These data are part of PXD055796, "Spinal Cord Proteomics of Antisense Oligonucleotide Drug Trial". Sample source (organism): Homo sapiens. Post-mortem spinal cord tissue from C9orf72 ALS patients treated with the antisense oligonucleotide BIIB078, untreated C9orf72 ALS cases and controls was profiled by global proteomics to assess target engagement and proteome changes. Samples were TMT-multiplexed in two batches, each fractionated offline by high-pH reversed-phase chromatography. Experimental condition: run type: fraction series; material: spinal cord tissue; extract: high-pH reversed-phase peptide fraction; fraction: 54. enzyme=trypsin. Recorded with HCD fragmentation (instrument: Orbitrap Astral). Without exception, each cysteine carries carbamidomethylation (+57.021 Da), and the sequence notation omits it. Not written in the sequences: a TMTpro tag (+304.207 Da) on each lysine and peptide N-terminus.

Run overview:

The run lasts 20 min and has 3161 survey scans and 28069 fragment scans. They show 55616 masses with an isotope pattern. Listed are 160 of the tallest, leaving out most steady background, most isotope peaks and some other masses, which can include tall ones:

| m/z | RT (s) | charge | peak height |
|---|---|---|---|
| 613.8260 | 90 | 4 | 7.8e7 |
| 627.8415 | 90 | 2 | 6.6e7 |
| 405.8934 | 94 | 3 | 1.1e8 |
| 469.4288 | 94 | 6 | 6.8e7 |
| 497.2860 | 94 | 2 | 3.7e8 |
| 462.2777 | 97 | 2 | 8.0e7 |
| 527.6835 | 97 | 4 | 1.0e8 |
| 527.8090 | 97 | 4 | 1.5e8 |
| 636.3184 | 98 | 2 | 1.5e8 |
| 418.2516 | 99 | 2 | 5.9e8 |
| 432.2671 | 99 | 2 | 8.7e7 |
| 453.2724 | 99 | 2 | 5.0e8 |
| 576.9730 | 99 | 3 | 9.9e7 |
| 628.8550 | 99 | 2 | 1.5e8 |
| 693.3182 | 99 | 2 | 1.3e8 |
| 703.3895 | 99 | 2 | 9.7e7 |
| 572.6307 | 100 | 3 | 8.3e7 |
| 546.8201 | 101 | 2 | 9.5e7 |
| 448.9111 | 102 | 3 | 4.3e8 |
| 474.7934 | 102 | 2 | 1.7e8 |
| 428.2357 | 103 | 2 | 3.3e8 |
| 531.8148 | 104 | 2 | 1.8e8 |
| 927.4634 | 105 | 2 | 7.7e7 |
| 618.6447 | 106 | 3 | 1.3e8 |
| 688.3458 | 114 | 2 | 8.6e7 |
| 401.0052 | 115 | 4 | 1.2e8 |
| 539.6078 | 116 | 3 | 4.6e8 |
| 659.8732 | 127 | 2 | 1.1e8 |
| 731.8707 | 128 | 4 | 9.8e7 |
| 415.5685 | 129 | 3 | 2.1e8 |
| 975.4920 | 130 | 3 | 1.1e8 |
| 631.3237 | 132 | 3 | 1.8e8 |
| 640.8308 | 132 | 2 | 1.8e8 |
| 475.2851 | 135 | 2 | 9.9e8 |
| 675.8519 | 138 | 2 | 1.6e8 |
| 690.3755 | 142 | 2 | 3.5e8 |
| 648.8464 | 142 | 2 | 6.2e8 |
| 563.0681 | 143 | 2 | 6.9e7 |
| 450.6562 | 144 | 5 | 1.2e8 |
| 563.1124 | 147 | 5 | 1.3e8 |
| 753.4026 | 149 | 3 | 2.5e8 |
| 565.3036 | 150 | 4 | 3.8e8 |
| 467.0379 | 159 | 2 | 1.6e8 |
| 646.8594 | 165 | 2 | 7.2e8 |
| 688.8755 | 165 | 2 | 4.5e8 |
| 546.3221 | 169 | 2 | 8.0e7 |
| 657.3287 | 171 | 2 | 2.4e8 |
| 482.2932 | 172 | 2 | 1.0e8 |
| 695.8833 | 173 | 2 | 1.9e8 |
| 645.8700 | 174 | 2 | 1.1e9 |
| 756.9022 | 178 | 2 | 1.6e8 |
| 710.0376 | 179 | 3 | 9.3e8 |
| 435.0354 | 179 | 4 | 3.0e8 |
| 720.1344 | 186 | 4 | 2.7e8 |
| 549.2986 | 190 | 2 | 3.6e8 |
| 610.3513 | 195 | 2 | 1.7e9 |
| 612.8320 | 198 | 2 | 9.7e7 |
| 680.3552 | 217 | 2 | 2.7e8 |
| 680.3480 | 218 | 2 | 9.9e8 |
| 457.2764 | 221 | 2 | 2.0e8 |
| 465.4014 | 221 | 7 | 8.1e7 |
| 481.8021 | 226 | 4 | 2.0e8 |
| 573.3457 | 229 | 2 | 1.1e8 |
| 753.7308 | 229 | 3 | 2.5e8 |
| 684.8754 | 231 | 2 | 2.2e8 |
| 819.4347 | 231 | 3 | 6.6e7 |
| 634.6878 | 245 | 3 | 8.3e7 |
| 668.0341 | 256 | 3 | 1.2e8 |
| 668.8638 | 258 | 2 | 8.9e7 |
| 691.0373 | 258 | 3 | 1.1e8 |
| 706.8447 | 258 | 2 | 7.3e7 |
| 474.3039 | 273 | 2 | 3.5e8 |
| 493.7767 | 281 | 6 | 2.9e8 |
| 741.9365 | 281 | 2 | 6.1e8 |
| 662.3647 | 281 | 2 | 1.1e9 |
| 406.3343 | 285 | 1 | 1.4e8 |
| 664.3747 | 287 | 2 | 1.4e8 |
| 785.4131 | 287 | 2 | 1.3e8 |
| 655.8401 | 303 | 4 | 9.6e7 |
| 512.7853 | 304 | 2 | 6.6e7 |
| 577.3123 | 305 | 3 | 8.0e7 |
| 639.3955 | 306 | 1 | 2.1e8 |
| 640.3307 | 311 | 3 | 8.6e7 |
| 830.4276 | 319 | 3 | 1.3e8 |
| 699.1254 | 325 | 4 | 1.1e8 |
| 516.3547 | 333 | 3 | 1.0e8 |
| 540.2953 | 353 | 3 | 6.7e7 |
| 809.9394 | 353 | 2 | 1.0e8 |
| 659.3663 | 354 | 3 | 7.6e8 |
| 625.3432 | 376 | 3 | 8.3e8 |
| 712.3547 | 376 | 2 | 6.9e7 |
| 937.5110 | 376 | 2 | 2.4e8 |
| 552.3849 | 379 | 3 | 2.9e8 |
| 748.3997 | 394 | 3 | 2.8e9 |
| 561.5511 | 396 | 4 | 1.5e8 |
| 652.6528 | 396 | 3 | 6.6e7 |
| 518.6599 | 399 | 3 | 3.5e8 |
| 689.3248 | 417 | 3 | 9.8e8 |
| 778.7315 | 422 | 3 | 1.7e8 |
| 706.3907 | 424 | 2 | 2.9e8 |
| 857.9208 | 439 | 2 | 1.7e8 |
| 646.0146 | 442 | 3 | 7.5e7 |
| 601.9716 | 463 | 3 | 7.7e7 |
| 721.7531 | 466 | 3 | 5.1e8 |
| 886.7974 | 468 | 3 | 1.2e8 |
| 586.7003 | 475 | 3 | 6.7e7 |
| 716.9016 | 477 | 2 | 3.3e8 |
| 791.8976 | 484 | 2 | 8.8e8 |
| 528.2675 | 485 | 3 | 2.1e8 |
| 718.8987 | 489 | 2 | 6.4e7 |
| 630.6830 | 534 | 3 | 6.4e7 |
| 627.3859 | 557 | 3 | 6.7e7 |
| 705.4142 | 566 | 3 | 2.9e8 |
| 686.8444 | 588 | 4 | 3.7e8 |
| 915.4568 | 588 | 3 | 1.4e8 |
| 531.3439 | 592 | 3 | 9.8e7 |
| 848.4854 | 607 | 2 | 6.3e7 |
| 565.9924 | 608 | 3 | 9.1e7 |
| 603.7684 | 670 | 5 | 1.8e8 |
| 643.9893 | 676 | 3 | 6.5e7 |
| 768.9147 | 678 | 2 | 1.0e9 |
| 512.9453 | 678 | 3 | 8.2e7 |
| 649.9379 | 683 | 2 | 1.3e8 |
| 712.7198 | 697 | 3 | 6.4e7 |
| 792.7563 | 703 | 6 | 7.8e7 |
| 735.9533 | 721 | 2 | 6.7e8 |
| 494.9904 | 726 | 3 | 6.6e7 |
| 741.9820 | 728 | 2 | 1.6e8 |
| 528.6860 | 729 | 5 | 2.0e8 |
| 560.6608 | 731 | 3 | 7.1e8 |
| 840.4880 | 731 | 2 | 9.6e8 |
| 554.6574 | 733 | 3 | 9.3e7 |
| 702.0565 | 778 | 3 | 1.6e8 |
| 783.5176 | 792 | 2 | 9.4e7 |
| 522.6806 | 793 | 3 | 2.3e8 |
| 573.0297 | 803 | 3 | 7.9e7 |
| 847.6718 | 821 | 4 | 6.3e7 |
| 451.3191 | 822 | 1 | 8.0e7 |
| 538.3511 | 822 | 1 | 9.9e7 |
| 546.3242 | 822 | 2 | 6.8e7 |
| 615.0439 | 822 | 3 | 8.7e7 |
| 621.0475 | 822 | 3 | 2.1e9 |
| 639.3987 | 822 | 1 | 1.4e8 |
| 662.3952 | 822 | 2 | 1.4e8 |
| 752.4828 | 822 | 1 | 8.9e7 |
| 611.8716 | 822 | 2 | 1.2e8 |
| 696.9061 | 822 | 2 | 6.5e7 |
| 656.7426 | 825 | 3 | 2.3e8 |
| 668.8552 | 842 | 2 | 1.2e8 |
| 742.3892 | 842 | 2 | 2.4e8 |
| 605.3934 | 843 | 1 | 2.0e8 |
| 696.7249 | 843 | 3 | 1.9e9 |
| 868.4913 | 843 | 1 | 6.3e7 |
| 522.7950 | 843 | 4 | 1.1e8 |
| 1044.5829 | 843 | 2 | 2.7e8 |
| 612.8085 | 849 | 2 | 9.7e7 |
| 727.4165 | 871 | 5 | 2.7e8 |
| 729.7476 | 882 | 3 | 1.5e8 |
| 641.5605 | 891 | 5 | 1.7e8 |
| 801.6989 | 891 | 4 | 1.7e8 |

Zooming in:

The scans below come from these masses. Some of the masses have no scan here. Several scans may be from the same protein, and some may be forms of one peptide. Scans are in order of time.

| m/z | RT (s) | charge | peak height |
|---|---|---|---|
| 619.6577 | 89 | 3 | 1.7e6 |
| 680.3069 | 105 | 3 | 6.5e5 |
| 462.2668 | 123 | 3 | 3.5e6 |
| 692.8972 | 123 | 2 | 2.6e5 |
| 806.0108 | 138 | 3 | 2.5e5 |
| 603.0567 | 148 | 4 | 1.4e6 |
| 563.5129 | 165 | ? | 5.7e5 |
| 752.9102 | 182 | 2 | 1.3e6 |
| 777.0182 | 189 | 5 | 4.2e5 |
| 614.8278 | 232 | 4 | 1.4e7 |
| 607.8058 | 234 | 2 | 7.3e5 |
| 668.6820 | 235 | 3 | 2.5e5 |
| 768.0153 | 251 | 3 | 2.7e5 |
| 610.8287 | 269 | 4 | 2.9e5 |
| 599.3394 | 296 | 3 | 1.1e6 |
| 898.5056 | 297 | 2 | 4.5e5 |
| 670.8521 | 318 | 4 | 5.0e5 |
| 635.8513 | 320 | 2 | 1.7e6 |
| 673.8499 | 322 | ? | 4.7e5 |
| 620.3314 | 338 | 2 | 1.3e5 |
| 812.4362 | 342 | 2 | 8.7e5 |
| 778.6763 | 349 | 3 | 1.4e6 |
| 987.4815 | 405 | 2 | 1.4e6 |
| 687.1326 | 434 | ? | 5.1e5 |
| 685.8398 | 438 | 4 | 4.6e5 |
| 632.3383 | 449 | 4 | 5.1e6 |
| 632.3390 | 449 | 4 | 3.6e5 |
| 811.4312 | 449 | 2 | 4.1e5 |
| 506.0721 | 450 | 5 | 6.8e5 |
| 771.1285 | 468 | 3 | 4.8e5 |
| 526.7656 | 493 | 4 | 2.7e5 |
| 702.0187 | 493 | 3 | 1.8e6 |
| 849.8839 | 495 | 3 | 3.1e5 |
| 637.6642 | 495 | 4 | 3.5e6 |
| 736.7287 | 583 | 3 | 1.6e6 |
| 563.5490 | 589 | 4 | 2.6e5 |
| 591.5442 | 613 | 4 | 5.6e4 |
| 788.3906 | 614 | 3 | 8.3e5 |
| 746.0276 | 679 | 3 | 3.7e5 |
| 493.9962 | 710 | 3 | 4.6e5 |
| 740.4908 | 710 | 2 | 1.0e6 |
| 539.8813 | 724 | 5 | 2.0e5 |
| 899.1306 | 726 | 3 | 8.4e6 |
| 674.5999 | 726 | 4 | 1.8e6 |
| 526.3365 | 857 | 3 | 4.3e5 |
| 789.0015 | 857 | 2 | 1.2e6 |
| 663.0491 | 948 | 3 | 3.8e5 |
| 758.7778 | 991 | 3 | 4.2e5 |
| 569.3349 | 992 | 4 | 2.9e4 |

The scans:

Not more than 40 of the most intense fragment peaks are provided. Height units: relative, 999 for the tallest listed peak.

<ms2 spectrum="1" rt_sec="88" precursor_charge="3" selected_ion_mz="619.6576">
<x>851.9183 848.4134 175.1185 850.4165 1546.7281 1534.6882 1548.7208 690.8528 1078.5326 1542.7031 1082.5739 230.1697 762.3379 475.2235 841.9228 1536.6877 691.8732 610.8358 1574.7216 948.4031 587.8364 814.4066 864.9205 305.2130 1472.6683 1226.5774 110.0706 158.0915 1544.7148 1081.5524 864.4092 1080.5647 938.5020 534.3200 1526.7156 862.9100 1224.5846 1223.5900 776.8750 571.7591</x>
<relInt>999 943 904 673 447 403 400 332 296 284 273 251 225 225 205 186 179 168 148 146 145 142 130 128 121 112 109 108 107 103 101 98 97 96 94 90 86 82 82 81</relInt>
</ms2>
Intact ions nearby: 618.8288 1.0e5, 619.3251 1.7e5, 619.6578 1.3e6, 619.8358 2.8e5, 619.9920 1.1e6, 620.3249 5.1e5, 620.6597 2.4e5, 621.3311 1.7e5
Fragment assignments:
mz,ion
175.1185,y1
475.2235,y4
762.3379,y7
948.4031,y9
690.8528,y10²⁺
691.8732,b8²⁺
841.9228,b11²⁺
158.0915,y1-NH3
305.2130,intact tag
Call: GDKGETGEQGDR (good, 90%)
Source protein: Collagen alpha-1(I) chain (COL1A1, P02452)

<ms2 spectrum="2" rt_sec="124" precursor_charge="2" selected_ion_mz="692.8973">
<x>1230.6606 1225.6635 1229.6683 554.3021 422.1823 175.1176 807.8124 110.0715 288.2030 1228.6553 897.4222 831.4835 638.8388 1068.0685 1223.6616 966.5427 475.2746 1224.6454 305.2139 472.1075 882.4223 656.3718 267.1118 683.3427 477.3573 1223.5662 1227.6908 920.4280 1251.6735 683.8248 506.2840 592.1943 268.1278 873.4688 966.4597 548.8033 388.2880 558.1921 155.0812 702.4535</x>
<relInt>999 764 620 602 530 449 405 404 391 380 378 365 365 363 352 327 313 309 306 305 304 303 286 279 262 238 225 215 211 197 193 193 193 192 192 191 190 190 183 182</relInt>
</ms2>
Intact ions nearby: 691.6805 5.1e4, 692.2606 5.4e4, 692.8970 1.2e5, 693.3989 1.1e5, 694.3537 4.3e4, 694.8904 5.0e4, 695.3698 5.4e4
Fragment assignments:
mz,ion
175.1176,y1
288.2030,y2
554.3021,y4
683.3427,y5
966.5427,y8
702.4535,b4
831.4835,b5
110.0715,imm. H
305.2139,intact tag
Call: NVIAEHEIR (firm, 99%)
Source protein: Ankyrin repeat and SAM domain-containing protein 1A (ANKS1A, Q92625)

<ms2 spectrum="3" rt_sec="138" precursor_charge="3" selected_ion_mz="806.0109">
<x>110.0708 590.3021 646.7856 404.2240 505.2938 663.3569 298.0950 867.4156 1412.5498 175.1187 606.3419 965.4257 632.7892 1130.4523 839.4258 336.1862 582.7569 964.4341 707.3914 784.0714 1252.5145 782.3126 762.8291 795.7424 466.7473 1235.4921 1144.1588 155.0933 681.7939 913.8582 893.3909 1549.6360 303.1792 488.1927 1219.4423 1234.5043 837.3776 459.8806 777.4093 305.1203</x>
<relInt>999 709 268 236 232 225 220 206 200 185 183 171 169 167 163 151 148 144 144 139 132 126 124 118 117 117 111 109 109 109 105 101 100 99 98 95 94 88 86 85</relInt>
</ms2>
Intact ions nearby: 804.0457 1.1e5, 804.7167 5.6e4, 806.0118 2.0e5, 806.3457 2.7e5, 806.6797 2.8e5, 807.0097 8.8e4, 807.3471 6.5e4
Fragment assignments:
mz,ion
175.1187,y1
303.1792,y3
404.2240,y4
590.3021,y5
893.3909,y8
964.4341,y9
1252.5145,y11
1412.5498,y12
505.2938,b2
606.3419,b3
707.3914,b4
867.4156,b5
582.7569,b7²⁺
646.7856,b8²⁺
913.8582,b13²⁺
1234.5043,y11-H2O
1235.4921,y11-NH3
782.3126,b11-NH3²⁺
839.4258,a5
298.0950,CH internal
110.0708,imm. H
Call: AETTCHCQCAGMDWTGAR (firm, 99%)
Source protein: Resistin (RETN, Q9HD89)

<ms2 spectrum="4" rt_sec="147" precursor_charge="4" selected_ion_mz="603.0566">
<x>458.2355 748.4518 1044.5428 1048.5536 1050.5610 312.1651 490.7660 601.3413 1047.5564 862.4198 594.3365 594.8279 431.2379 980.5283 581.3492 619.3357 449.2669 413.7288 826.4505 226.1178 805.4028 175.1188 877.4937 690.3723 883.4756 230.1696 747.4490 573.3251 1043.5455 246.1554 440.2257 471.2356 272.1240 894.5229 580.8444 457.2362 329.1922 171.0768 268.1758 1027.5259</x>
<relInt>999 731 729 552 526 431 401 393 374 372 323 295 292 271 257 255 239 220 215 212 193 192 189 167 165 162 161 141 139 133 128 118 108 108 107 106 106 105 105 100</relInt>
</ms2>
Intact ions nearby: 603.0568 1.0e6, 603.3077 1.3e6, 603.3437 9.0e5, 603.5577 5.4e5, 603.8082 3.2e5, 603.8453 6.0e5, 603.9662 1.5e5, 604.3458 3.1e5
Fragment assignments:
mz,ion
175.1188,y1
431.2379,y4
601.3413,y6
826.4505,y8
413.7288,y8²⁺
883.4756,y9
980.5283,y10
490.7660,y10²⁺
449.2669,b2
619.3357,b4
690.3723,b5
805.4028,b6
862.4198,b7
226.1178,GPA internal
272.1240,P[+15.9949]GT internal
Call: GSP[+15.9949]GADGPAGAP[+15.9949]GTPGPQGIAGQR (speculative, 35%)
Source protein: Collagen alpha-1(I) chain (COL1A1, P02452), if the peptide is right

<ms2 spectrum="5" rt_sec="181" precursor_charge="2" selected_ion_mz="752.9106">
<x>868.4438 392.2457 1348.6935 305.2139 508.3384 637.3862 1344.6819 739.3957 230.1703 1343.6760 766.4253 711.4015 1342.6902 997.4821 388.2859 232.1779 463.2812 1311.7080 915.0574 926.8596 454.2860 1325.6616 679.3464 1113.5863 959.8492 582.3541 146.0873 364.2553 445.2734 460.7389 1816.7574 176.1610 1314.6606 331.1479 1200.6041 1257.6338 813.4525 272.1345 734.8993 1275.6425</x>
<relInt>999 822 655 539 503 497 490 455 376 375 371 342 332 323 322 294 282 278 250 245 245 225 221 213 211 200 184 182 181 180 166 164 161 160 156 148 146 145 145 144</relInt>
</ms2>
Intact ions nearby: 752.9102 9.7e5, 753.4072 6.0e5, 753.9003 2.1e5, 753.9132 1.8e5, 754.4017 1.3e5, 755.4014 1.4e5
Fragment assignments:
mz,ion
508.3384,y2
637.3862,y3
766.4253,y4
1113.5863,y7
392.2457,b1
463.2812,b2
739.3957,b4
868.4438,b5
997.4821,b6
445.2734,b2-H2O
364.2553,a1
582.3541,a3
711.4015,a4
305.2139,intact tag
Call: SAFEEEGK (firm, 99%)
Source protein: Rab3 GTPase-activating protein catalytic subunit (RAB3GAP1, Q15042)

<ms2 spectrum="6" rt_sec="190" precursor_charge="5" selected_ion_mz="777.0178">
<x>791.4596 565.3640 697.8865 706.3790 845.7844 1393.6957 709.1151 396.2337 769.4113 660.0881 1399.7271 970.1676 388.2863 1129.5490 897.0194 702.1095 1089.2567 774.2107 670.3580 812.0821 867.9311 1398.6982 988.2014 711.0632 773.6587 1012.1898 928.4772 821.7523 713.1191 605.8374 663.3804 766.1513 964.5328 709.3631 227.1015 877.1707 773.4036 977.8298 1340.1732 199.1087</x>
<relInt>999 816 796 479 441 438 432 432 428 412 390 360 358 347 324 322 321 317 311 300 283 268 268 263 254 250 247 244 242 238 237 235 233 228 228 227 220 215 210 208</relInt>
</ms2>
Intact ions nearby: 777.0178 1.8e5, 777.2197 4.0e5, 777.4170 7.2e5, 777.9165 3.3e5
Fragment assignments:
mz,ion
565.3640,y2
791.4596,y4
396.2337,y4²⁺
988.2014,b18³⁺
Call: DQVAEKDPTQHKEDEGEIQPENK (tentative, 60%)
Source protein: Shootin-1 (SHTN1, A0MZ66), if the peptide is right

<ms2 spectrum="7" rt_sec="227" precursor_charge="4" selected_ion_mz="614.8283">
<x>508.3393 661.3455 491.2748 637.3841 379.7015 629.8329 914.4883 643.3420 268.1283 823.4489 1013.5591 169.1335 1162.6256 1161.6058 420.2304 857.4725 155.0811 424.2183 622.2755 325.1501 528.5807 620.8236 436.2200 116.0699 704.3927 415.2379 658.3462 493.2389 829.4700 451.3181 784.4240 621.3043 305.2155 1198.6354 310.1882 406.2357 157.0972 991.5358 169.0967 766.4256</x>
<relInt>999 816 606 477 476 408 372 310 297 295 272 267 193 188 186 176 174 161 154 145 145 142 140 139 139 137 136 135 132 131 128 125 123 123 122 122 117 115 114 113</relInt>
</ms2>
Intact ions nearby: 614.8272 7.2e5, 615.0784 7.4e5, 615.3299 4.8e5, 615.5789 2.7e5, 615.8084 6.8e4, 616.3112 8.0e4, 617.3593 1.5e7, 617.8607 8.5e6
Fragment assignments:
mz,ion
451.3181,y1
508.3393,y2
637.3841,y3
766.4256,y4
823.4489,y5
991.5358,y7
1161.6058,y9
629.8329,y10²⁺
658.3462,y11²⁺
491.2748,b2
661.3455,b4
857.4725,b6
914.4883,b7
1013.5591,b8
1198.6354,b10
310.1882,y3-H2O²⁺
620.8236,y10-H2O²⁺
643.3420,b4-H2O
829.4700,a6
155.0811,GP internal
157.0972,VG internal
169.0967,PA internal
268.1283,P[+15.9949]GP internal
325.1501,GPP[+15.9949]G internal
424.2183,P[+15.9949]GPVG internal
436.2200,PP[+15.9949]GPA internal
493.2389,PP[+15.9949]GPAG internal
305.2155,intact tag
Call: GEP[+15.9949]GPVGVQGPP[+15.9949]GPAGEEGK (fair, 70%)
Source protein: Collagen alpha-1(I) chain (COL1A1, P02452), if the peptide is right

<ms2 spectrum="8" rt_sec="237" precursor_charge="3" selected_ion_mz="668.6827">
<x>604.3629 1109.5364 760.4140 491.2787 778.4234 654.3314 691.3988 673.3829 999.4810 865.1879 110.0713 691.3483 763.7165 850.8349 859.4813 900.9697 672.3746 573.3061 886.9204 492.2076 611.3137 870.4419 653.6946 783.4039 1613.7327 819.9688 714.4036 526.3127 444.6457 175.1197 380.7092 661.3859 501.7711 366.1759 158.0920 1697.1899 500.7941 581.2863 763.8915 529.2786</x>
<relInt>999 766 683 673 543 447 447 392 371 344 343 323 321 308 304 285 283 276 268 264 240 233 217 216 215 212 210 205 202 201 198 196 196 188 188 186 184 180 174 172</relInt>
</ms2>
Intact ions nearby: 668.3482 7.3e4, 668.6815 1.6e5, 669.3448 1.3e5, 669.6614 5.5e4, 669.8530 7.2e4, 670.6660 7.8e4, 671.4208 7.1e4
Fragment assignments: nothing assigned
Call: unassigned

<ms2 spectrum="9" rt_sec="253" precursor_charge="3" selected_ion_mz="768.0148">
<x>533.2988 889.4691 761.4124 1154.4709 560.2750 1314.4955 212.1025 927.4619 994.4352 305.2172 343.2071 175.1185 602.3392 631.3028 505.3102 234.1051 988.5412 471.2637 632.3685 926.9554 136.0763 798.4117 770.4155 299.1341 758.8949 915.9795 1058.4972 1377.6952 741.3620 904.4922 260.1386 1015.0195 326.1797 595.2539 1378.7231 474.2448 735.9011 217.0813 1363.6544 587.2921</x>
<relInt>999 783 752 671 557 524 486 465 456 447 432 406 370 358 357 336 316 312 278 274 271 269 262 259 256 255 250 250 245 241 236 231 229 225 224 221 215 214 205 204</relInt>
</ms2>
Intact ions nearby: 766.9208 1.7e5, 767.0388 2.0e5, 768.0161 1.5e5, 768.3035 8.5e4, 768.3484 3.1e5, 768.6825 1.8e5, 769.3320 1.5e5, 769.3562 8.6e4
Fragment assignments:
mz,ion
175.1185,y1
343.2071,y3
471.2637,y4
631.3028,y5
994.4352,y8
1154.4709,y9
1314.4955,y10
533.2988,b2
632.3685,b3
761.4124,b4
889.4691,b5
988.5412,b6
326.1797,y3-NH3
505.3102,a2
Call: NNVEQVCCSFECQPAR (firm, 99%)
Source protein: Collagen alpha-1(VI) chain (COL6A1, P12109)

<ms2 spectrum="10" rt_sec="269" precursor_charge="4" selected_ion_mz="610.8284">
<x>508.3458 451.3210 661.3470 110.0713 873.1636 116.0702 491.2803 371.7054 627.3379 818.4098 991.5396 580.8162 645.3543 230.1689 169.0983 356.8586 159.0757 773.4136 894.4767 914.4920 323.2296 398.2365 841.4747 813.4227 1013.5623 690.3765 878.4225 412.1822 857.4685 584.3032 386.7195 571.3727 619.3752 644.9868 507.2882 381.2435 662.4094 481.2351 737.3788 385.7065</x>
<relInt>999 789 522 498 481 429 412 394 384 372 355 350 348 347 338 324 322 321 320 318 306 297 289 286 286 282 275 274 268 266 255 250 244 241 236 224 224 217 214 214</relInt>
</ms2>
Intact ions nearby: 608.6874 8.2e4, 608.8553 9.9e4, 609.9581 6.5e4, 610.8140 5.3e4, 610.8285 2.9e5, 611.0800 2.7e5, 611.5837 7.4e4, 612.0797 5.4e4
Fragment assignments:
mz,ion
451.3210,y1
508.3458,y2
894.4767,y6
991.5396,y7
491.2803,b2
661.3470,b4
857.4685,b6
914.4920,b7
1013.5623,b8
619.3752,y3-H2O
Call: GEP[+15.9949]GPVGVQGPPGPAGEEGK (speculative, 35%)
Source protein: Collagen alpha-1(I) chain (COL1A1, P02452), if the peptide is right

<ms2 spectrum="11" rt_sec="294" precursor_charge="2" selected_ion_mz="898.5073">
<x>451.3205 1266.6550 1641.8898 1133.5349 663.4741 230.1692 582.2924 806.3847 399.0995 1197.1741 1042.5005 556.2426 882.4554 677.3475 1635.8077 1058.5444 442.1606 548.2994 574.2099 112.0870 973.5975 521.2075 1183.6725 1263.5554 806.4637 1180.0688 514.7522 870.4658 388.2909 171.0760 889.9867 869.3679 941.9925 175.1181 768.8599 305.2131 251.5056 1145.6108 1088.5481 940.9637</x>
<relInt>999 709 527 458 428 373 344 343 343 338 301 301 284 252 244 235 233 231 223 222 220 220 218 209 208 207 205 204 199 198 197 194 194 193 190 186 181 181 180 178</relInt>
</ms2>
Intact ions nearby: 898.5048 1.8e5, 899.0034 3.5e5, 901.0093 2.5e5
Fragment assignments:
mz,ion
451.3205,y1
663.4741,y3
548.2994,b2
677.3475,b3
806.3847,b4
1133.5349,b7
973.5975,y6-NH3
889.9867,precursor-NH3²⁺
305.2131,intact tag
Call: NEEEVNNLVK (firm, 99%)
Source protein: Peroxisomal trans-2-enoyl-CoA reductase (PECR, Q9BY49)

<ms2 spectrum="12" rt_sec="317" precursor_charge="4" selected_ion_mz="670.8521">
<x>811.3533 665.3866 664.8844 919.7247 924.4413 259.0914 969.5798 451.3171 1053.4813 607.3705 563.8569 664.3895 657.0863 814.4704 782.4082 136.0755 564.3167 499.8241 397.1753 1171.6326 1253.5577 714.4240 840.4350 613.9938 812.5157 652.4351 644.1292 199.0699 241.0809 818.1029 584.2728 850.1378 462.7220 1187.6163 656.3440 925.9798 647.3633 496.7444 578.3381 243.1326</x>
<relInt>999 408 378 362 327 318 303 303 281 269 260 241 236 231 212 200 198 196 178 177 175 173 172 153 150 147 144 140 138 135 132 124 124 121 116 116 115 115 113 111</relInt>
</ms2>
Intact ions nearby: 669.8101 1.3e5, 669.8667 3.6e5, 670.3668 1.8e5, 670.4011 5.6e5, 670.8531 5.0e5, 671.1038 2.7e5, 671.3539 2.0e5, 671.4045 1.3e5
Fragment assignments:
mz,ion
451.3171,y1
499.8241,y3²⁺
563.8569,y5²⁺
607.3705,y6²⁺
664.8844,y7²⁺
714.4240,y8²⁺
814.4704,y10²⁺
811.3533,b5
924.4413,b6
1053.4813,b7
1253.5577,b9
241.0809,EE-H2O internal
243.1326,LE internal
259.0914,EE internal
665.3866,y7²⁺ M+1
Call: SGCSDLEEAVDSGADKK (firm, 99%)
Source protein: Golgi-specific brefeldin A-resistance guanine nucleotide exchange factor 1 (GBF1, Q92538)

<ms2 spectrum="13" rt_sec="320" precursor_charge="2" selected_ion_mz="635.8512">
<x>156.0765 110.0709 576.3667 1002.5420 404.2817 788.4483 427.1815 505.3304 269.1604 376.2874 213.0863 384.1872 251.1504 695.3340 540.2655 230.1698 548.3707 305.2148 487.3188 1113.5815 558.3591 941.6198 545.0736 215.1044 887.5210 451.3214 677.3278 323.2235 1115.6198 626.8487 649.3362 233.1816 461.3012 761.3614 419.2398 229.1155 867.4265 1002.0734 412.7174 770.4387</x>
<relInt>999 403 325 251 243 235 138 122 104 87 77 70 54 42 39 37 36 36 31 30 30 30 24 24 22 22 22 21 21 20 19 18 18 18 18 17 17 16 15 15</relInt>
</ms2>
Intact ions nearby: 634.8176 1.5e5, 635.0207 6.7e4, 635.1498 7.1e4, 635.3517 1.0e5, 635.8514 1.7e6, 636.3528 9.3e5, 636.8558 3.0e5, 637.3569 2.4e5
Fragment assignments:
mz,ion
156.0765,y1
269.1604,y2
384.1872,y3
695.3340,y6
867.4265,y8
404.2817,b1
505.3304,b2
576.3667,b3
788.4483,b5
887.5210,b6
1002.5420,b7
1115.6198,b8
251.1504,y2-H2O
677.3278,y6-H2O
487.3188,b2-H2O
558.3591,b3-H2O
770.4387,b5-H2O
376.2874,a1
548.3707,a3
626.8487,precursor-H2O²⁺
213.0863,PD internal
215.1044,DV internal
427.1815,PDVD internal
540.2655,PDVDL internal
110.0709,imm. H
305.2148,intact tag
Call: VTAPDVDLH (firm, 99%)
Source protein: Neuroblast differentiation-associated protein AHNAK (AHNAK, Q09666)

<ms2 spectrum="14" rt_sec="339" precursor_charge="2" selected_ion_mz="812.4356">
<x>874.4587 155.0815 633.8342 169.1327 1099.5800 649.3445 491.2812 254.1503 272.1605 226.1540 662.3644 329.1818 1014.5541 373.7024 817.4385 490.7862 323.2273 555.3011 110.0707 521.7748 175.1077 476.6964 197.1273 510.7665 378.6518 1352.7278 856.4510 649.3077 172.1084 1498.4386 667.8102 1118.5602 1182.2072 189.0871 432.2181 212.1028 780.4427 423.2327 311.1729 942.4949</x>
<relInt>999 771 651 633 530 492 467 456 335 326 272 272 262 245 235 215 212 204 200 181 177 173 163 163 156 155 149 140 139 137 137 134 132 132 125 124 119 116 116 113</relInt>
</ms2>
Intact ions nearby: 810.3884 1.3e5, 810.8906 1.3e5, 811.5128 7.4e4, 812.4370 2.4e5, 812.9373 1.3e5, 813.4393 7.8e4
Fragment assignments:
mz,ion
175.1077,y2
272.1605,y3
329.1818,y4
491.2812,b2
649.3445,b4
817.4385,b6
874.4587,b7
1099.5800,b10
254.1503,y3-H2O
311.1729,y4-H2O
856.4510,b7-H2O
Call: GETGPAGPAGPVGPVG (firm, 99%)
Source protein: Collagen alpha-1(I) chain (COL1A1, P02452)

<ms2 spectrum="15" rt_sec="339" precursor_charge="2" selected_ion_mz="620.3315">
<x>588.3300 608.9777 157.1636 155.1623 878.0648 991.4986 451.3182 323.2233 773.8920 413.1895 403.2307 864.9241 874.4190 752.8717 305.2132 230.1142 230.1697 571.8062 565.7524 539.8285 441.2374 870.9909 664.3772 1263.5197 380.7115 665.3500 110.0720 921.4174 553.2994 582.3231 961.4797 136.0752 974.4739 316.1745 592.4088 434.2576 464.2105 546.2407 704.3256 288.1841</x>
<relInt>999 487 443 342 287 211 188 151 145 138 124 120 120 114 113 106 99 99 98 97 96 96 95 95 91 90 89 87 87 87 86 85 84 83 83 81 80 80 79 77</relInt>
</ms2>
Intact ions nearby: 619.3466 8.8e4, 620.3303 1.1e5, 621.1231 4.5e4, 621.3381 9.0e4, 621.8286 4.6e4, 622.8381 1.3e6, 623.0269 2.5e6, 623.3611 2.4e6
Fragment assignments: nothing assigned
Call: unassigned

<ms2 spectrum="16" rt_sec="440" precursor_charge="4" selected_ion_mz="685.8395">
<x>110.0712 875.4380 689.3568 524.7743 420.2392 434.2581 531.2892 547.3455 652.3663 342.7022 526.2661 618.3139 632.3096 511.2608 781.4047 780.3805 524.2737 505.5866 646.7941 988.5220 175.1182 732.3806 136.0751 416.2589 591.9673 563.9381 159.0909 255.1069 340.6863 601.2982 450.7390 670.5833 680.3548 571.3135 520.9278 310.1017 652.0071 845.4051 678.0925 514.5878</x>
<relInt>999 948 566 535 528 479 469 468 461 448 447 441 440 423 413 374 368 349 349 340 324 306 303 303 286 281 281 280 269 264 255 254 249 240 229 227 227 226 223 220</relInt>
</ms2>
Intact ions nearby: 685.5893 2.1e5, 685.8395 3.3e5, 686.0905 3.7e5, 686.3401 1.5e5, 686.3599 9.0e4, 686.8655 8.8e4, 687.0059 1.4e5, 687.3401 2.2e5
Fragment assignments:
mz,ion
175.1182,y1
416.2589,y3
531.2892,y4
618.3139,y5
689.3568,y6
875.4380,y7
988.5220,y8
434.2581,b1
547.3455,b2
342.7022,b3²⁺
450.7390,b5²⁺
524.2737,b6²⁺
632.3096,b8²⁺
601.2982,y5-NH3
110.0712,imm. H
159.0909,imm. W
Call: ELHSEFSEVM[+15.9949]NEIWASDQIR (good, 90%)
Source protein: Trifunctional enzyme subunit alpha, mitochondrial (HADHA, P40939)

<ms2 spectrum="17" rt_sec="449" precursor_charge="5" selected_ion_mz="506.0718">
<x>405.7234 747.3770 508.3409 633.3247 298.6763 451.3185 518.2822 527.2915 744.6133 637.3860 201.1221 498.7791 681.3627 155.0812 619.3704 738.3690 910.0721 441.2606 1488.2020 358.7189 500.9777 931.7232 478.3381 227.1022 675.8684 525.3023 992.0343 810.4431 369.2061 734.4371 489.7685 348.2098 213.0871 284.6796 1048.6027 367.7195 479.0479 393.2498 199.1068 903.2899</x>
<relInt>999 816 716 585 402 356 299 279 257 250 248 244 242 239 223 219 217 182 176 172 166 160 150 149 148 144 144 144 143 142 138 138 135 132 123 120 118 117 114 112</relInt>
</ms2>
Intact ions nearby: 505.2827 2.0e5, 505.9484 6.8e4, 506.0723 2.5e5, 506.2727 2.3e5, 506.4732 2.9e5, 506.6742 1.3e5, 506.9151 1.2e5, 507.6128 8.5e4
Fragment assignments:
mz,ion
451.3185,y1
508.3409,y2
637.3860,y3
734.4371,y4
367.7195,y4²⁺
298.6763,b3²⁺
348.2098,b4²⁺
810.4431,b5
405.7234,b5²⁺
498.7791,b7²⁺
527.2915,b8²⁺
633.3247,b10²⁺
747.3770,b12²⁺
619.3704,y3-H2O
358.7189,y4-H2O²⁺
489.7685,b7-H2O²⁺
518.2822,b8-H2O²⁺
738.3690,b12-H2O²⁺
155.0812,GP internal
199.1068,PE-CO internal
213.0871,PD internal
227.1022,PE internal
Call: GPHVDVSGPDIDIEGPEGK (firm, 99%)
Source protein: Neuroblast differentiation-associated protein AHNAK (AHNAK, Q09666)

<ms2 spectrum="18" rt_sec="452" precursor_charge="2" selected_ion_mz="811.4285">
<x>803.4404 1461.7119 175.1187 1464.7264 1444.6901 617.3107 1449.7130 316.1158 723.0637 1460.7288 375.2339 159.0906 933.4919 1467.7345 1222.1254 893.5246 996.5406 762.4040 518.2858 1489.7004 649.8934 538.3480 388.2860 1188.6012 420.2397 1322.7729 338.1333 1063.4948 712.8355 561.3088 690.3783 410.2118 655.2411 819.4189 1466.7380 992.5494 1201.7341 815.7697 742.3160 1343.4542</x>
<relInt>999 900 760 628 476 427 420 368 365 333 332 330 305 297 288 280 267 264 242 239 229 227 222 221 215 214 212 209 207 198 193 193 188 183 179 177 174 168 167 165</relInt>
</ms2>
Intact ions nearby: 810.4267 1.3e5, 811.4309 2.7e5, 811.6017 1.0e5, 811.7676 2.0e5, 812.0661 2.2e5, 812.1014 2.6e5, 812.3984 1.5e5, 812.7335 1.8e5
Fragment assignments:
mz,ion
175.1187,y1
375.2339,y3
803.4404,y6
1188.6012,y9
690.3783,b3
819.4189,b4
159.0906,imm. W
Call: EQQEWLESLR (firm, 99%)
Source protein: Arf-GAP with dual PH domain-containing protein 2 (ADAP2, Q9NPF8)

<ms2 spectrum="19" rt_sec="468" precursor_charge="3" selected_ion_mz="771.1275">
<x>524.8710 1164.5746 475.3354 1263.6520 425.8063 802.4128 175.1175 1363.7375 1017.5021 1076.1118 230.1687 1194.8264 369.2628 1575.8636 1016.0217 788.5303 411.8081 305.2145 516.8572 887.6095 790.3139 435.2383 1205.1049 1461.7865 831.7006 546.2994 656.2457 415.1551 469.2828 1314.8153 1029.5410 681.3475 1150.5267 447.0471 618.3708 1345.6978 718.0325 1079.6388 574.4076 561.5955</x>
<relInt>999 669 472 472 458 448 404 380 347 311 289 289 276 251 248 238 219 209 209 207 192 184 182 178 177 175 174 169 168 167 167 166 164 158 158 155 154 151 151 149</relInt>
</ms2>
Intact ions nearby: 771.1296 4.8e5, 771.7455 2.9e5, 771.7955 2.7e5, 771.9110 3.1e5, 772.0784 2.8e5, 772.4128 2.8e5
Fragment assignments:
mz,ion
175.1175,y1
546.2994,y6
802.4128,y9
1017.5021,y12
1164.5746,y13
1263.6520,y14
1461.7865,y16
369.2628,b1²⁺
425.8063,b2²⁺
475.3354,b3²⁺
524.8710,b4²⁺
574.4076,b5²⁺
1345.6978,y15-NH3
305.2145,intact tag
Call: KLVVVFGGTGAQGGSVAR (firm, 99%)
Source protein: NmrA-like family domain-containing protein 1 (NMRAL1, Q9HBL8)

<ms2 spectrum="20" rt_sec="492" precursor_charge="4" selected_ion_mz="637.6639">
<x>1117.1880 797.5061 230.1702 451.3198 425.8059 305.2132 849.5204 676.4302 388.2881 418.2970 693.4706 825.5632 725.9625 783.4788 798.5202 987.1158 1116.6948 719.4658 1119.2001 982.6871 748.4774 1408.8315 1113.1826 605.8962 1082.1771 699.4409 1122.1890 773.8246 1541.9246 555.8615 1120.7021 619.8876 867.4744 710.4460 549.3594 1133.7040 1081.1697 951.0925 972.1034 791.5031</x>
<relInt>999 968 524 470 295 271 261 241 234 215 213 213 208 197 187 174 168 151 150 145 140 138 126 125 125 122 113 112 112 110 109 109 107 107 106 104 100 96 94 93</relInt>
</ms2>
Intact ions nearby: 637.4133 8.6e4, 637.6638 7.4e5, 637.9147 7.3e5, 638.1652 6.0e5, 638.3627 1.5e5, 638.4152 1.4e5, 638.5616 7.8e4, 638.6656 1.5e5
Fragment assignments:
mz,ion
451.3198,y1
982.6871,y3
549.3594,y4²⁺
719.4658,y8²⁺
849.5204,y10²⁺
418.2970,b1
425.8059,b2²⁺
555.8615,b4²⁺
619.8876,b6²⁺
676.4302,b7²⁺
725.9625,b8²⁺
783.4788,b9²⁺
305.2132,intact tag
Call: LKPYGALVDKVK (firm, 99%)
Source protein: Collagen alpha-1(VI) chain (COL6A1, P12109)

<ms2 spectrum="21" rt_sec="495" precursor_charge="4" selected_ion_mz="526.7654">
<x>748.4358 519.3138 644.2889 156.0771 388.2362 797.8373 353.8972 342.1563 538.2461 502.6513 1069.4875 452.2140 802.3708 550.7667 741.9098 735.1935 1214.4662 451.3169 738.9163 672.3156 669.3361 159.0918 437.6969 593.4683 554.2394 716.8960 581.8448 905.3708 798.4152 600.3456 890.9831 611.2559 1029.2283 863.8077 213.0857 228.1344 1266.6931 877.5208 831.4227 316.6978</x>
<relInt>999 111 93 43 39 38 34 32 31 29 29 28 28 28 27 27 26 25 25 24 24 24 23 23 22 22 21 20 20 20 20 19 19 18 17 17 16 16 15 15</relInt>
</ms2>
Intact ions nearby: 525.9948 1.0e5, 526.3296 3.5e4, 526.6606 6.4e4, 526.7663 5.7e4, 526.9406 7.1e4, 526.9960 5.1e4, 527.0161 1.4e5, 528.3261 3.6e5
Fragment assignments:
mz,ion
156.0771,y1
342.1563,y2
554.2394,y4
611.2559,y5
538.2461,y9²⁺
644.2889,y11²⁺
519.3138,b2
159.0918,imm. W
Call: VDINAPDVEVHGPDWH (good, 90%)
Source protein: Neuroblast differentiation-associated protein AHNAK (AHNAK, Q09666)

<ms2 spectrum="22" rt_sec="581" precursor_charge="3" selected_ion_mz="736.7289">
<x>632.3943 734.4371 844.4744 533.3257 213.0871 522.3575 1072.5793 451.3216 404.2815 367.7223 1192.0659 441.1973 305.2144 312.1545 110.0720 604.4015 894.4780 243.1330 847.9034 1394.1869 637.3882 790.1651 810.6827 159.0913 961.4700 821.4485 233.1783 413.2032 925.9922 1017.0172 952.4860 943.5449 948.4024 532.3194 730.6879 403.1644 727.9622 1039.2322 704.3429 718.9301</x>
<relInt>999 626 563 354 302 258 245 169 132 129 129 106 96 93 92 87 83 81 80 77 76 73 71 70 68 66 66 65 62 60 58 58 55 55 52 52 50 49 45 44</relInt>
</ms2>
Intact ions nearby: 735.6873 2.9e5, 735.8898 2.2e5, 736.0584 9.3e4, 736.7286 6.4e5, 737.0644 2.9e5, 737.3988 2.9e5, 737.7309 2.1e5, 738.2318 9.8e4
Fragment assignments:
mz,ion
451.3216,y1
522.3575,y2
637.3882,y3
734.4371,y4
367.7223,y4²⁺
404.2815,b1
533.3257,b2
632.3943,b3
844.4744,b5
943.5449,b6
1072.5793,b7
604.4015,a3
213.0871,PD internal
243.1330,EL internal
312.1545,VPD internal
403.1644,LEC internal
441.1973,EVPD internal
305.2144,intact tag
Call: VEVPDVELECPDAK (firm, 99%)
Source protein: Neuroblast differentiation-associated protein AHNAK (AHNAK, Q09666)

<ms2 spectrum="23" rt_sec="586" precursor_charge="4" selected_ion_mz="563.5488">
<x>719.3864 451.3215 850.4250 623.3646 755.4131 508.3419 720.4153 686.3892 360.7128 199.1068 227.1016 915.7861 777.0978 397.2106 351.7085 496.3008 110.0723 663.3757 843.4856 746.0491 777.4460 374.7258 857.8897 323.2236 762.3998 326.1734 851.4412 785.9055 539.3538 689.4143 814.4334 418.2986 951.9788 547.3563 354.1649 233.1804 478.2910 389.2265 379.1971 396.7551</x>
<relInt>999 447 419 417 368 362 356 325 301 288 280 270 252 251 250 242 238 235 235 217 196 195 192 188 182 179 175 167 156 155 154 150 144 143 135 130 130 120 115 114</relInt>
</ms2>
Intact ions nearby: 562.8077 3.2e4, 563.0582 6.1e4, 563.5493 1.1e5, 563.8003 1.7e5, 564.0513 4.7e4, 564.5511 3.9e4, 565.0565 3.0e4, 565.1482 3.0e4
Fragment assignments:
mz,ion
451.3215,y1
508.3419,y2
623.3646,y3
720.4153,y4
360.7128,y4²⁺
777.4460,y5
389.2265,y5²⁺
418.2986,b1
719.3864,b4
850.4250,b5
326.1734,PEV internal
397.2106,PEVA internal
Call: LDADMPEVAVEGPN[+0.9840]GK (firm, 99%)
Source protein: Neuroblast differentiation-associated protein AHNAK (AHNAK, Q09666)

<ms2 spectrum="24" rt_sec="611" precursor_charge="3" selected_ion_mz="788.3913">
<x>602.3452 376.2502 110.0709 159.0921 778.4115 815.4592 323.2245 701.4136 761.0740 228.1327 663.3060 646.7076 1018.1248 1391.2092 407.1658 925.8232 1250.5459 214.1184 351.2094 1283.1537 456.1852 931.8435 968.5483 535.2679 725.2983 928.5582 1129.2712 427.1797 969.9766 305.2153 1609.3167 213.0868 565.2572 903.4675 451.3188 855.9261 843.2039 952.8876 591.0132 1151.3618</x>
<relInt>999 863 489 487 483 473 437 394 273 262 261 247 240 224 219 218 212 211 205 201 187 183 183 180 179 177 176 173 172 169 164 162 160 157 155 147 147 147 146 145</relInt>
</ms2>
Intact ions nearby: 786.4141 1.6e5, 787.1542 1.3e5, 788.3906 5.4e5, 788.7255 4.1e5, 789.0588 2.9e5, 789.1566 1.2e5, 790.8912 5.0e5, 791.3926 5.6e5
Fragment assignments:
mz,ion
725.2983,y6
1250.5459,y11
663.3060,y18³⁺
376.2502,b1
602.3452,b3
701.4136,b4
815.4592,b5
407.1658,HGPD internal
427.1797,PDVD internal
456.1852,GPDW internal
110.0709,imm. H
159.0921,imm. W
305.2153,intact tag
Call: APEVNLNAPDVDVHGPDWN (good, 90%)
Source protein: Neuroblast differentiation-associated protein AHNAK (AHNAK, Q09666)

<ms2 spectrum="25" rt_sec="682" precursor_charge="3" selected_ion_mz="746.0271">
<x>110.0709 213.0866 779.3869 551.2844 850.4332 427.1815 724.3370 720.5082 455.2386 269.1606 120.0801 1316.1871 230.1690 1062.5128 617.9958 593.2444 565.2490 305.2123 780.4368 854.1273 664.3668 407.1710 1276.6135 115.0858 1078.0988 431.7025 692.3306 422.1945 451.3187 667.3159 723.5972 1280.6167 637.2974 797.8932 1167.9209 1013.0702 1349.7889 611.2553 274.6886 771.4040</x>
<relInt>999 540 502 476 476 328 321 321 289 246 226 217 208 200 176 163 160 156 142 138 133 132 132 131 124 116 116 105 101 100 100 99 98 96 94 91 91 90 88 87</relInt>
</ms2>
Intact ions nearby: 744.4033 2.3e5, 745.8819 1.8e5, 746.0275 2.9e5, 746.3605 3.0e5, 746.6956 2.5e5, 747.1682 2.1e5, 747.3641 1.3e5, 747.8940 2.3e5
Fragment assignments:
mz,ion
269.1606,y2
455.2386,y3
667.3159,y5
724.3370,y6
551.2844,b2
664.3668,b3
779.3869,b4
850.4332,b5
1062.5128,b7
1276.6135,b9
422.1945,y7-H2O²⁺
213.0866,PD internal
427.1815,PDVD internal
110.0709,imm. H
305.2123,intact tag
Call: MDIDAPDVDVHGPDWHL (firm, 99%)
Source protein: Neuroblast differentiation-associated protein AHNAK (AHNAK, Q09666)

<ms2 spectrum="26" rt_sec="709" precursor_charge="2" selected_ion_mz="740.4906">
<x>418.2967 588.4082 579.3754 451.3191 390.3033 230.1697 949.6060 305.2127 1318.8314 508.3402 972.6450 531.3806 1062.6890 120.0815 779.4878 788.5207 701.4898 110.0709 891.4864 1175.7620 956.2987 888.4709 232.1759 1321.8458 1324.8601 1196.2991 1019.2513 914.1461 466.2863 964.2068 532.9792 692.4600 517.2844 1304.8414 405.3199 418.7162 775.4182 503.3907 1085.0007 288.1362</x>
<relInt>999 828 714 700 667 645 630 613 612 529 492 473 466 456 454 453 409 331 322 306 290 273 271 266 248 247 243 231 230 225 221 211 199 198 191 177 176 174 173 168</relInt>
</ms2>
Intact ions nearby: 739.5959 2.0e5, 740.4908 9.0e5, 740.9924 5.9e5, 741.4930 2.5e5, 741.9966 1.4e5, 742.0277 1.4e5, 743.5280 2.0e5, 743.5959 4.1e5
Fragment assignments:
mz,ion
451.3191,y1
508.3402,y2
579.3754,y3
692.4600,y4
779.4878,y5
949.6060,y7
1062.6890,y8
418.2967,b1
531.3806,b2
588.4082,b3
701.4898,b4
788.5207,b5
972.6450,b7
390.3033,a1
503.3907,a2
305.2127,intact tag
Call: LLGLSLAGK (firm, 99%)
Source protein: Lymphatic vessel endothelial hyaluronic acid receptor 1 (LYVE1, Q9Y5Y7)

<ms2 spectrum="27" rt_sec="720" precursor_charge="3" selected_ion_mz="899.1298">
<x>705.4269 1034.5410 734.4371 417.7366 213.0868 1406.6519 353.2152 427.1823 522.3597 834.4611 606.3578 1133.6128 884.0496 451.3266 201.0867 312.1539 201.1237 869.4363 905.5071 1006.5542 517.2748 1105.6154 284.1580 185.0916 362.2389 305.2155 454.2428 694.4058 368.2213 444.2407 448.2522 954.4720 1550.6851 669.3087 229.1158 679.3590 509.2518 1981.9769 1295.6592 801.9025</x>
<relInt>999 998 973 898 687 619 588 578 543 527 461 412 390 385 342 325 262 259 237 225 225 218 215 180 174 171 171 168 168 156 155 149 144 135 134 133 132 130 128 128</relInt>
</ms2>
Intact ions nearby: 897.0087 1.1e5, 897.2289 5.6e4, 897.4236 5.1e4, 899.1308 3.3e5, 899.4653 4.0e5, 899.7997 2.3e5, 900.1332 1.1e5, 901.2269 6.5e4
Fragment assignments:
mz,ion
451.3266,y1
522.3597,y2
734.4371,y4
362.2389,b1
606.3578,b3
705.4269,b4
834.4611,b5
905.5071,b6
1034.5410,b7
1133.6128,b8
1006.5542,a7
185.0916,PD-CO internal
201.0867,EA internal
213.0868,PD internal
312.1539,VPD internal
427.1823,PDVD internal
669.3087,PDVDLE internal
305.2155,intact tag
Call: GPFVEAEVPDVDLECPDAK (firm, 99%)
Source protein: Neuroblast differentiation-associated protein AHNAK (AHNAK, Q09666)

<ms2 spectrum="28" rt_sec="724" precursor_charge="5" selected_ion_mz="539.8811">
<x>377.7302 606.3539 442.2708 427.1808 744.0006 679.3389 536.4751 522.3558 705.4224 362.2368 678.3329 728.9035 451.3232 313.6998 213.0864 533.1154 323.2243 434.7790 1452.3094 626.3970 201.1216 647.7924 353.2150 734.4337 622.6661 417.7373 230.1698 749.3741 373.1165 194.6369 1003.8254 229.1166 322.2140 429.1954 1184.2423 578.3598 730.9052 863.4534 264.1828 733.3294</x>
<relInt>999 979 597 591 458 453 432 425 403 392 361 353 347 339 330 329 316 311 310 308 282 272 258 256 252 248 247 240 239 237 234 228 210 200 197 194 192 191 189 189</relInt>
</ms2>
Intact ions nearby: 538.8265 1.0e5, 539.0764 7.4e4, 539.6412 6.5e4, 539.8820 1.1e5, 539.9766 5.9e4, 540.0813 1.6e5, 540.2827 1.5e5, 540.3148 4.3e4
Same neutral mass as scan 27, at another charge and at about the same time. Shared peaks include scan 27's b1, b3, b4, y1, y2 and y4.
Fragment assignments:
mz,ion
451.3232,y1
522.3558,y2
734.4337,y4
362.2368,b1
606.3539,b3
705.4224,b4
578.3598,a3
536.4751,precursor-NH3⁵⁺
373.1165,CPD internal
427.1808,PDVD internal
429.1954,VEAE internal
Call: GPFVEAEVPDVDLECPDAK (good, 90%)
Source protein: Neuroblast differentiation-associated protein AHNAK (AHNAK, Q09666)

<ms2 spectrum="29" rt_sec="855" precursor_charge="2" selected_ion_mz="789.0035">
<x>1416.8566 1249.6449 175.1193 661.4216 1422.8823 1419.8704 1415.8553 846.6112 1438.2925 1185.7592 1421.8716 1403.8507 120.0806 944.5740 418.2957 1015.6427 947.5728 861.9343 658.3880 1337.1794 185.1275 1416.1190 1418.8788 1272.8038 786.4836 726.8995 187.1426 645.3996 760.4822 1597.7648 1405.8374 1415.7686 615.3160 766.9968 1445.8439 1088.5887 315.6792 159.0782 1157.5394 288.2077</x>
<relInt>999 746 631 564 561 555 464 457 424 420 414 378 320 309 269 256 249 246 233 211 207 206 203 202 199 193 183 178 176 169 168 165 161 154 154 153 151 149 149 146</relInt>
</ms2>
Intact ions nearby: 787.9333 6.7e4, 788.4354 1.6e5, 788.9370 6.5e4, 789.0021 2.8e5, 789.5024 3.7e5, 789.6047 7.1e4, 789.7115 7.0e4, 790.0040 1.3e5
Fragment assignments:
mz,ion
175.1193,y1
1185.7592,y11
661.4216,b4
944.5740,b7-H2O
Call: SGLVLTSILTLR (good, 90%)
Source protein: Myelin-associated glycoprotein (MAG, P20916)

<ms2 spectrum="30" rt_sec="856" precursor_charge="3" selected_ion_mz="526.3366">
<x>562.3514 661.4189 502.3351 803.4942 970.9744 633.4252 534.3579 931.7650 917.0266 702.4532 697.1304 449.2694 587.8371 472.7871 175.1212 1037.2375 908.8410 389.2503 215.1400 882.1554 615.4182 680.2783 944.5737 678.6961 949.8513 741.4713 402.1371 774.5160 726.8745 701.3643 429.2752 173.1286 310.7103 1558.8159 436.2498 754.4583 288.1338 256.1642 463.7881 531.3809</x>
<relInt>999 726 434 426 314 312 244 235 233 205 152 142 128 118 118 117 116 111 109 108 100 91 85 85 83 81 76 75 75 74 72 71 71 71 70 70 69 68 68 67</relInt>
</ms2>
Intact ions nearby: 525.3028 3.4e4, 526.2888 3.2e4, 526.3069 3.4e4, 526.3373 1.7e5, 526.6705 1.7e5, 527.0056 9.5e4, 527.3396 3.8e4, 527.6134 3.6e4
Fragment assignments:
mz,ion
175.1212,y1
389.2503,y3
502.3351,y4
615.4182,y5
702.4532,y6
803.4942,y7
449.2694,b2
562.3514,b3
661.4189,b4
774.5160,b5
944.5737,b7-H2O
534.3579,a3
633.4252,a4
215.1400,LT internal
Call: SGLVLTSILTLR (firm, 99%)
Source protein: Myelin-associated glycoprotein (MAG, P20916)

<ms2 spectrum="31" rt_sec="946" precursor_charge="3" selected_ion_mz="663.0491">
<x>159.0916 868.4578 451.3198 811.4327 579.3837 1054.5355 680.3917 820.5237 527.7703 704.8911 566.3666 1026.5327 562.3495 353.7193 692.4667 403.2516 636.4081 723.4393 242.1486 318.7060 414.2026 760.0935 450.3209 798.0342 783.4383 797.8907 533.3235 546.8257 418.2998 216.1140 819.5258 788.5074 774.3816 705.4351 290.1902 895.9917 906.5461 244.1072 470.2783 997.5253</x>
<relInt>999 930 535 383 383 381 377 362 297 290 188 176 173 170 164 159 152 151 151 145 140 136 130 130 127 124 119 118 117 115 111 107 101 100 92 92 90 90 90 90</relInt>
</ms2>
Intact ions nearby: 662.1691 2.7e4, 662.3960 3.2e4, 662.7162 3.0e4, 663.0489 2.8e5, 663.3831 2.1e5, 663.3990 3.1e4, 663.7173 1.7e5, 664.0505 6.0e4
Fragment assignments:
mz,ion
451.3198,y1
579.3837,y2
290.1902,y2²⁺
692.4667,y3
820.5237,y5
418.2998,b1
533.3235,b2
680.3917,b3
811.4327,b4
868.4578,b5
1054.5355,b6
562.3495,y2-NH3
783.4383,a4
216.1140,GW-CO internal
242.1486,IQ internal
244.1072,GW internal
159.0916,imm. W
Call: LDFMGWLGAIQK (firm, 99%)
Source protein: Arf-GAP with Rho-GAP domain, ANK repeat and PH domain-containing protein 1 (ARAP1, Q96P48)

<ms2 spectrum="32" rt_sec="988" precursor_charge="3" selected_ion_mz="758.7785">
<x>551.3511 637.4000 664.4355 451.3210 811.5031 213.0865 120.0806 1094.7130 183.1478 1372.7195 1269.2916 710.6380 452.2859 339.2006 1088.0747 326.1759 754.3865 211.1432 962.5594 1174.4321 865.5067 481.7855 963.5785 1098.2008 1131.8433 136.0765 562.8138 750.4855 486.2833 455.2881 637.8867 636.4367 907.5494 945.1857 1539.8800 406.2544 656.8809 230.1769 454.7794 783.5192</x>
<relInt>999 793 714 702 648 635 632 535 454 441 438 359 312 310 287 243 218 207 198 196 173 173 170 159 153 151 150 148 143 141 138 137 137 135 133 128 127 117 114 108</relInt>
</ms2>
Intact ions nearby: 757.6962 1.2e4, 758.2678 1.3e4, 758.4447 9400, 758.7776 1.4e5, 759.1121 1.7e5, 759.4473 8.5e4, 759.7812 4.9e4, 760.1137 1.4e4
Fragment assignments:
mz,ion
451.3210,y1
637.4000,y2
750.4855,y3
865.5067,y4
962.5594,y5
481.7855,y5²⁺
452.2859,b1
551.3511,b2
664.4355,b3
811.5031,b4
636.4367,a3
183.1478,PI-CO internal
211.1432,PI internal
213.0865,PD internal
339.2006,PIQ internal
120.0806,imm. F
136.0765,imm. Y
Call: FVIFPIQYPDIWK (firm, 99%)
Source protein: Ribonucleoside-diphosphate reductase subunit M2 B (RRM2B, Q7LG56)

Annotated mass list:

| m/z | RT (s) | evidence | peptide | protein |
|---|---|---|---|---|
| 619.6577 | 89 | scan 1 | GDKGETGEQGDR | COL1A1 |
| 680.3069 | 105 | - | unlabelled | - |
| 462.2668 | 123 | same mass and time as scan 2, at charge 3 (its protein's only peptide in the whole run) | NVIAEHEIR | ANKS1A (rests on one peptide) |
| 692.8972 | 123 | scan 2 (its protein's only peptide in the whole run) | NVIAEHEIR | ANKS1A (rests on one peptide) |
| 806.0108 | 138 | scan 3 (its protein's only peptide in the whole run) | AETTCHCQCAGMDWTGAR | RETN (rests on one peptide) |
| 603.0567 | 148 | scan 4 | GSP[+15.9949]GADGPAGAP[+15.9949]GTPGPQGIAGQR (only a guess) | COL1A1, if the peptide is right |
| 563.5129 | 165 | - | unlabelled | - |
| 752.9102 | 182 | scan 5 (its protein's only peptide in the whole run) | SAFEEEGK | RAB3GAP1 (rests on one peptide) |
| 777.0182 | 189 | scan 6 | DQVAEKDPTQHKEDEGEIQPENK (uncertain) | SHTN1, if the peptide is right |
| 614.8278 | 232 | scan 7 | GEP[+15.9949]GPVGVQGPP[+15.9949]GPAGEEGK (uncertain) | COL1A1, if the peptide is right |
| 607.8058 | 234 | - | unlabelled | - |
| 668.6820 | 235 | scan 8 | unlabelled | - |
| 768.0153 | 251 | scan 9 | NNVEQVCCSFECQPAR | COL6A1 |
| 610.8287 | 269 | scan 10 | GEP[+15.9949]GPVGVQGPPGPAGEEGK (only a guess) | COL1A1, if the peptide is right |
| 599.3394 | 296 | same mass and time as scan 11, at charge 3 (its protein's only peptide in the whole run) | NEEEVNNLVK | PECR (rests on one peptide) |
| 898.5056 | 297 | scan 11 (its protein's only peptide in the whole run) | NEEEVNNLVK | PECR (rests on one peptide) |
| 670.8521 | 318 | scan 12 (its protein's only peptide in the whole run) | SGCSDLEEAVDSGADKK | GBF1 (rests on one peptide) |
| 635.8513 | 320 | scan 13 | VTAPDVDLH | AHNAK |
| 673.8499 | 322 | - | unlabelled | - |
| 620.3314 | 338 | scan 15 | unlabelled | - |
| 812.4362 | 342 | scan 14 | GETGPAGPAGPVGPVG | COL1A1 |
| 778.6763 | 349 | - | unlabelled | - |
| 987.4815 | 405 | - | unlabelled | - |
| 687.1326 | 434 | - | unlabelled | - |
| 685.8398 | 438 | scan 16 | ELHSEFSEVM[+15.9949]NEIWASDQIR | HADHA |
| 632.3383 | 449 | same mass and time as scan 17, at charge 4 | GPHVDVSGPDIDIEGPEGK | AHNAK |
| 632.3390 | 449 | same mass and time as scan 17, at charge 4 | GPHVDVSGPDIDIEGPEGK | AHNAK |
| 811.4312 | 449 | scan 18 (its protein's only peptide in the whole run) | EQQEWLESLR | ADAP2 (rests on one peptide) |
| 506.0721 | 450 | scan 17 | GPHVDVSGPDIDIEGPEGK | AHNAK |
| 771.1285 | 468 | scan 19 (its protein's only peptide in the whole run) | KLVVVFGGTGAQGGSVAR | NMRAL1 (rests on one peptide) |
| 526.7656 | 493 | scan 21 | VDINAPDVEVHGPDWH | AHNAK |
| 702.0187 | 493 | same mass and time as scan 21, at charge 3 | VDINAPDVEVHGPDWH | AHNAK |
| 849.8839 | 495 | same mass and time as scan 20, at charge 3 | LKPYGALVDKVK | COL6A1 |
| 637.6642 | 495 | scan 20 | LKPYGALVDKVK | COL6A1 |
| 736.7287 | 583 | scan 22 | VEVPDVELECPDAK | AHNAK |
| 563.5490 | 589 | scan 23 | LDADMPEVAVEGPN[+0.9840]GK | AHNAK |
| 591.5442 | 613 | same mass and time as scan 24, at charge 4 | APEVNLNAPDVDVHGPDWN | AHNAK |
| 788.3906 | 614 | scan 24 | APEVNLNAPDVDVHGPDWN | AHNAK |
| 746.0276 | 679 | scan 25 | MDIDAPDVDVHGPDWHL | AHNAK |
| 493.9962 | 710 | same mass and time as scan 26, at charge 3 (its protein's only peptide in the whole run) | LLGLSLAGK | LYVE1 (rests on one peptide) |
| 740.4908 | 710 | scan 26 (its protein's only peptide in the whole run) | LLGLSLAGK | LYVE1 (rests on one peptide) |
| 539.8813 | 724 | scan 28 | GPFVEAEVPDVDLECPDAK | AHNAK |
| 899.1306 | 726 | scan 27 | GPFVEAEVPDVDLECPDAK | AHNAK |
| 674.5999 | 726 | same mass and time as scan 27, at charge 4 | GPFVEAEVPDVDLECPDAK | AHNAK |
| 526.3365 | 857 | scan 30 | SGLVLTSILTLR | MAG |
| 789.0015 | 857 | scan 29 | SGLVLTSILTLR | MAG |
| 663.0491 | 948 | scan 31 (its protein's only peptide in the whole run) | LDFMGWLGAIQK | ARAP1 (rests on one peptide) |
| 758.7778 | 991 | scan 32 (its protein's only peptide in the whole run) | FVIFPIQYPDIWK | RRM2B (rests on one peptide) |
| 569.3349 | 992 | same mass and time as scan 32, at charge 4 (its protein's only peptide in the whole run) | FVIFPIQYPDIWK | RRM2B (rests on one peptide) |

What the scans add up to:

- Scans 1 and 14: 2 peptides of Collagen alpha-1(I) chain (COL1A1, P02452). These scans cover residues 1067-1082 and 1094-1105 of its 1464 residues. Scans 4, 7 and 10 may belong here too.
- Scans 9 and 20: 2 peptides of Collagen alpha-1(VI) chain (COL6A1, P12109). These scans cover residues 52-63 and 241-256 of its 1028 residues.
- Scans 13, 17, 21, 22, 23, 24, 25, 27 and 28: 8 peptides of Neuroblast differentiation-associated protein AHNAK (AHNAK, Q09666). These scans cover residues 1492-1507, 1819-1837, 1891-1904, 2030-2046, 2353-2368, 2417-2435, 3453-3471 and 4916-4924 of its 5890 residues.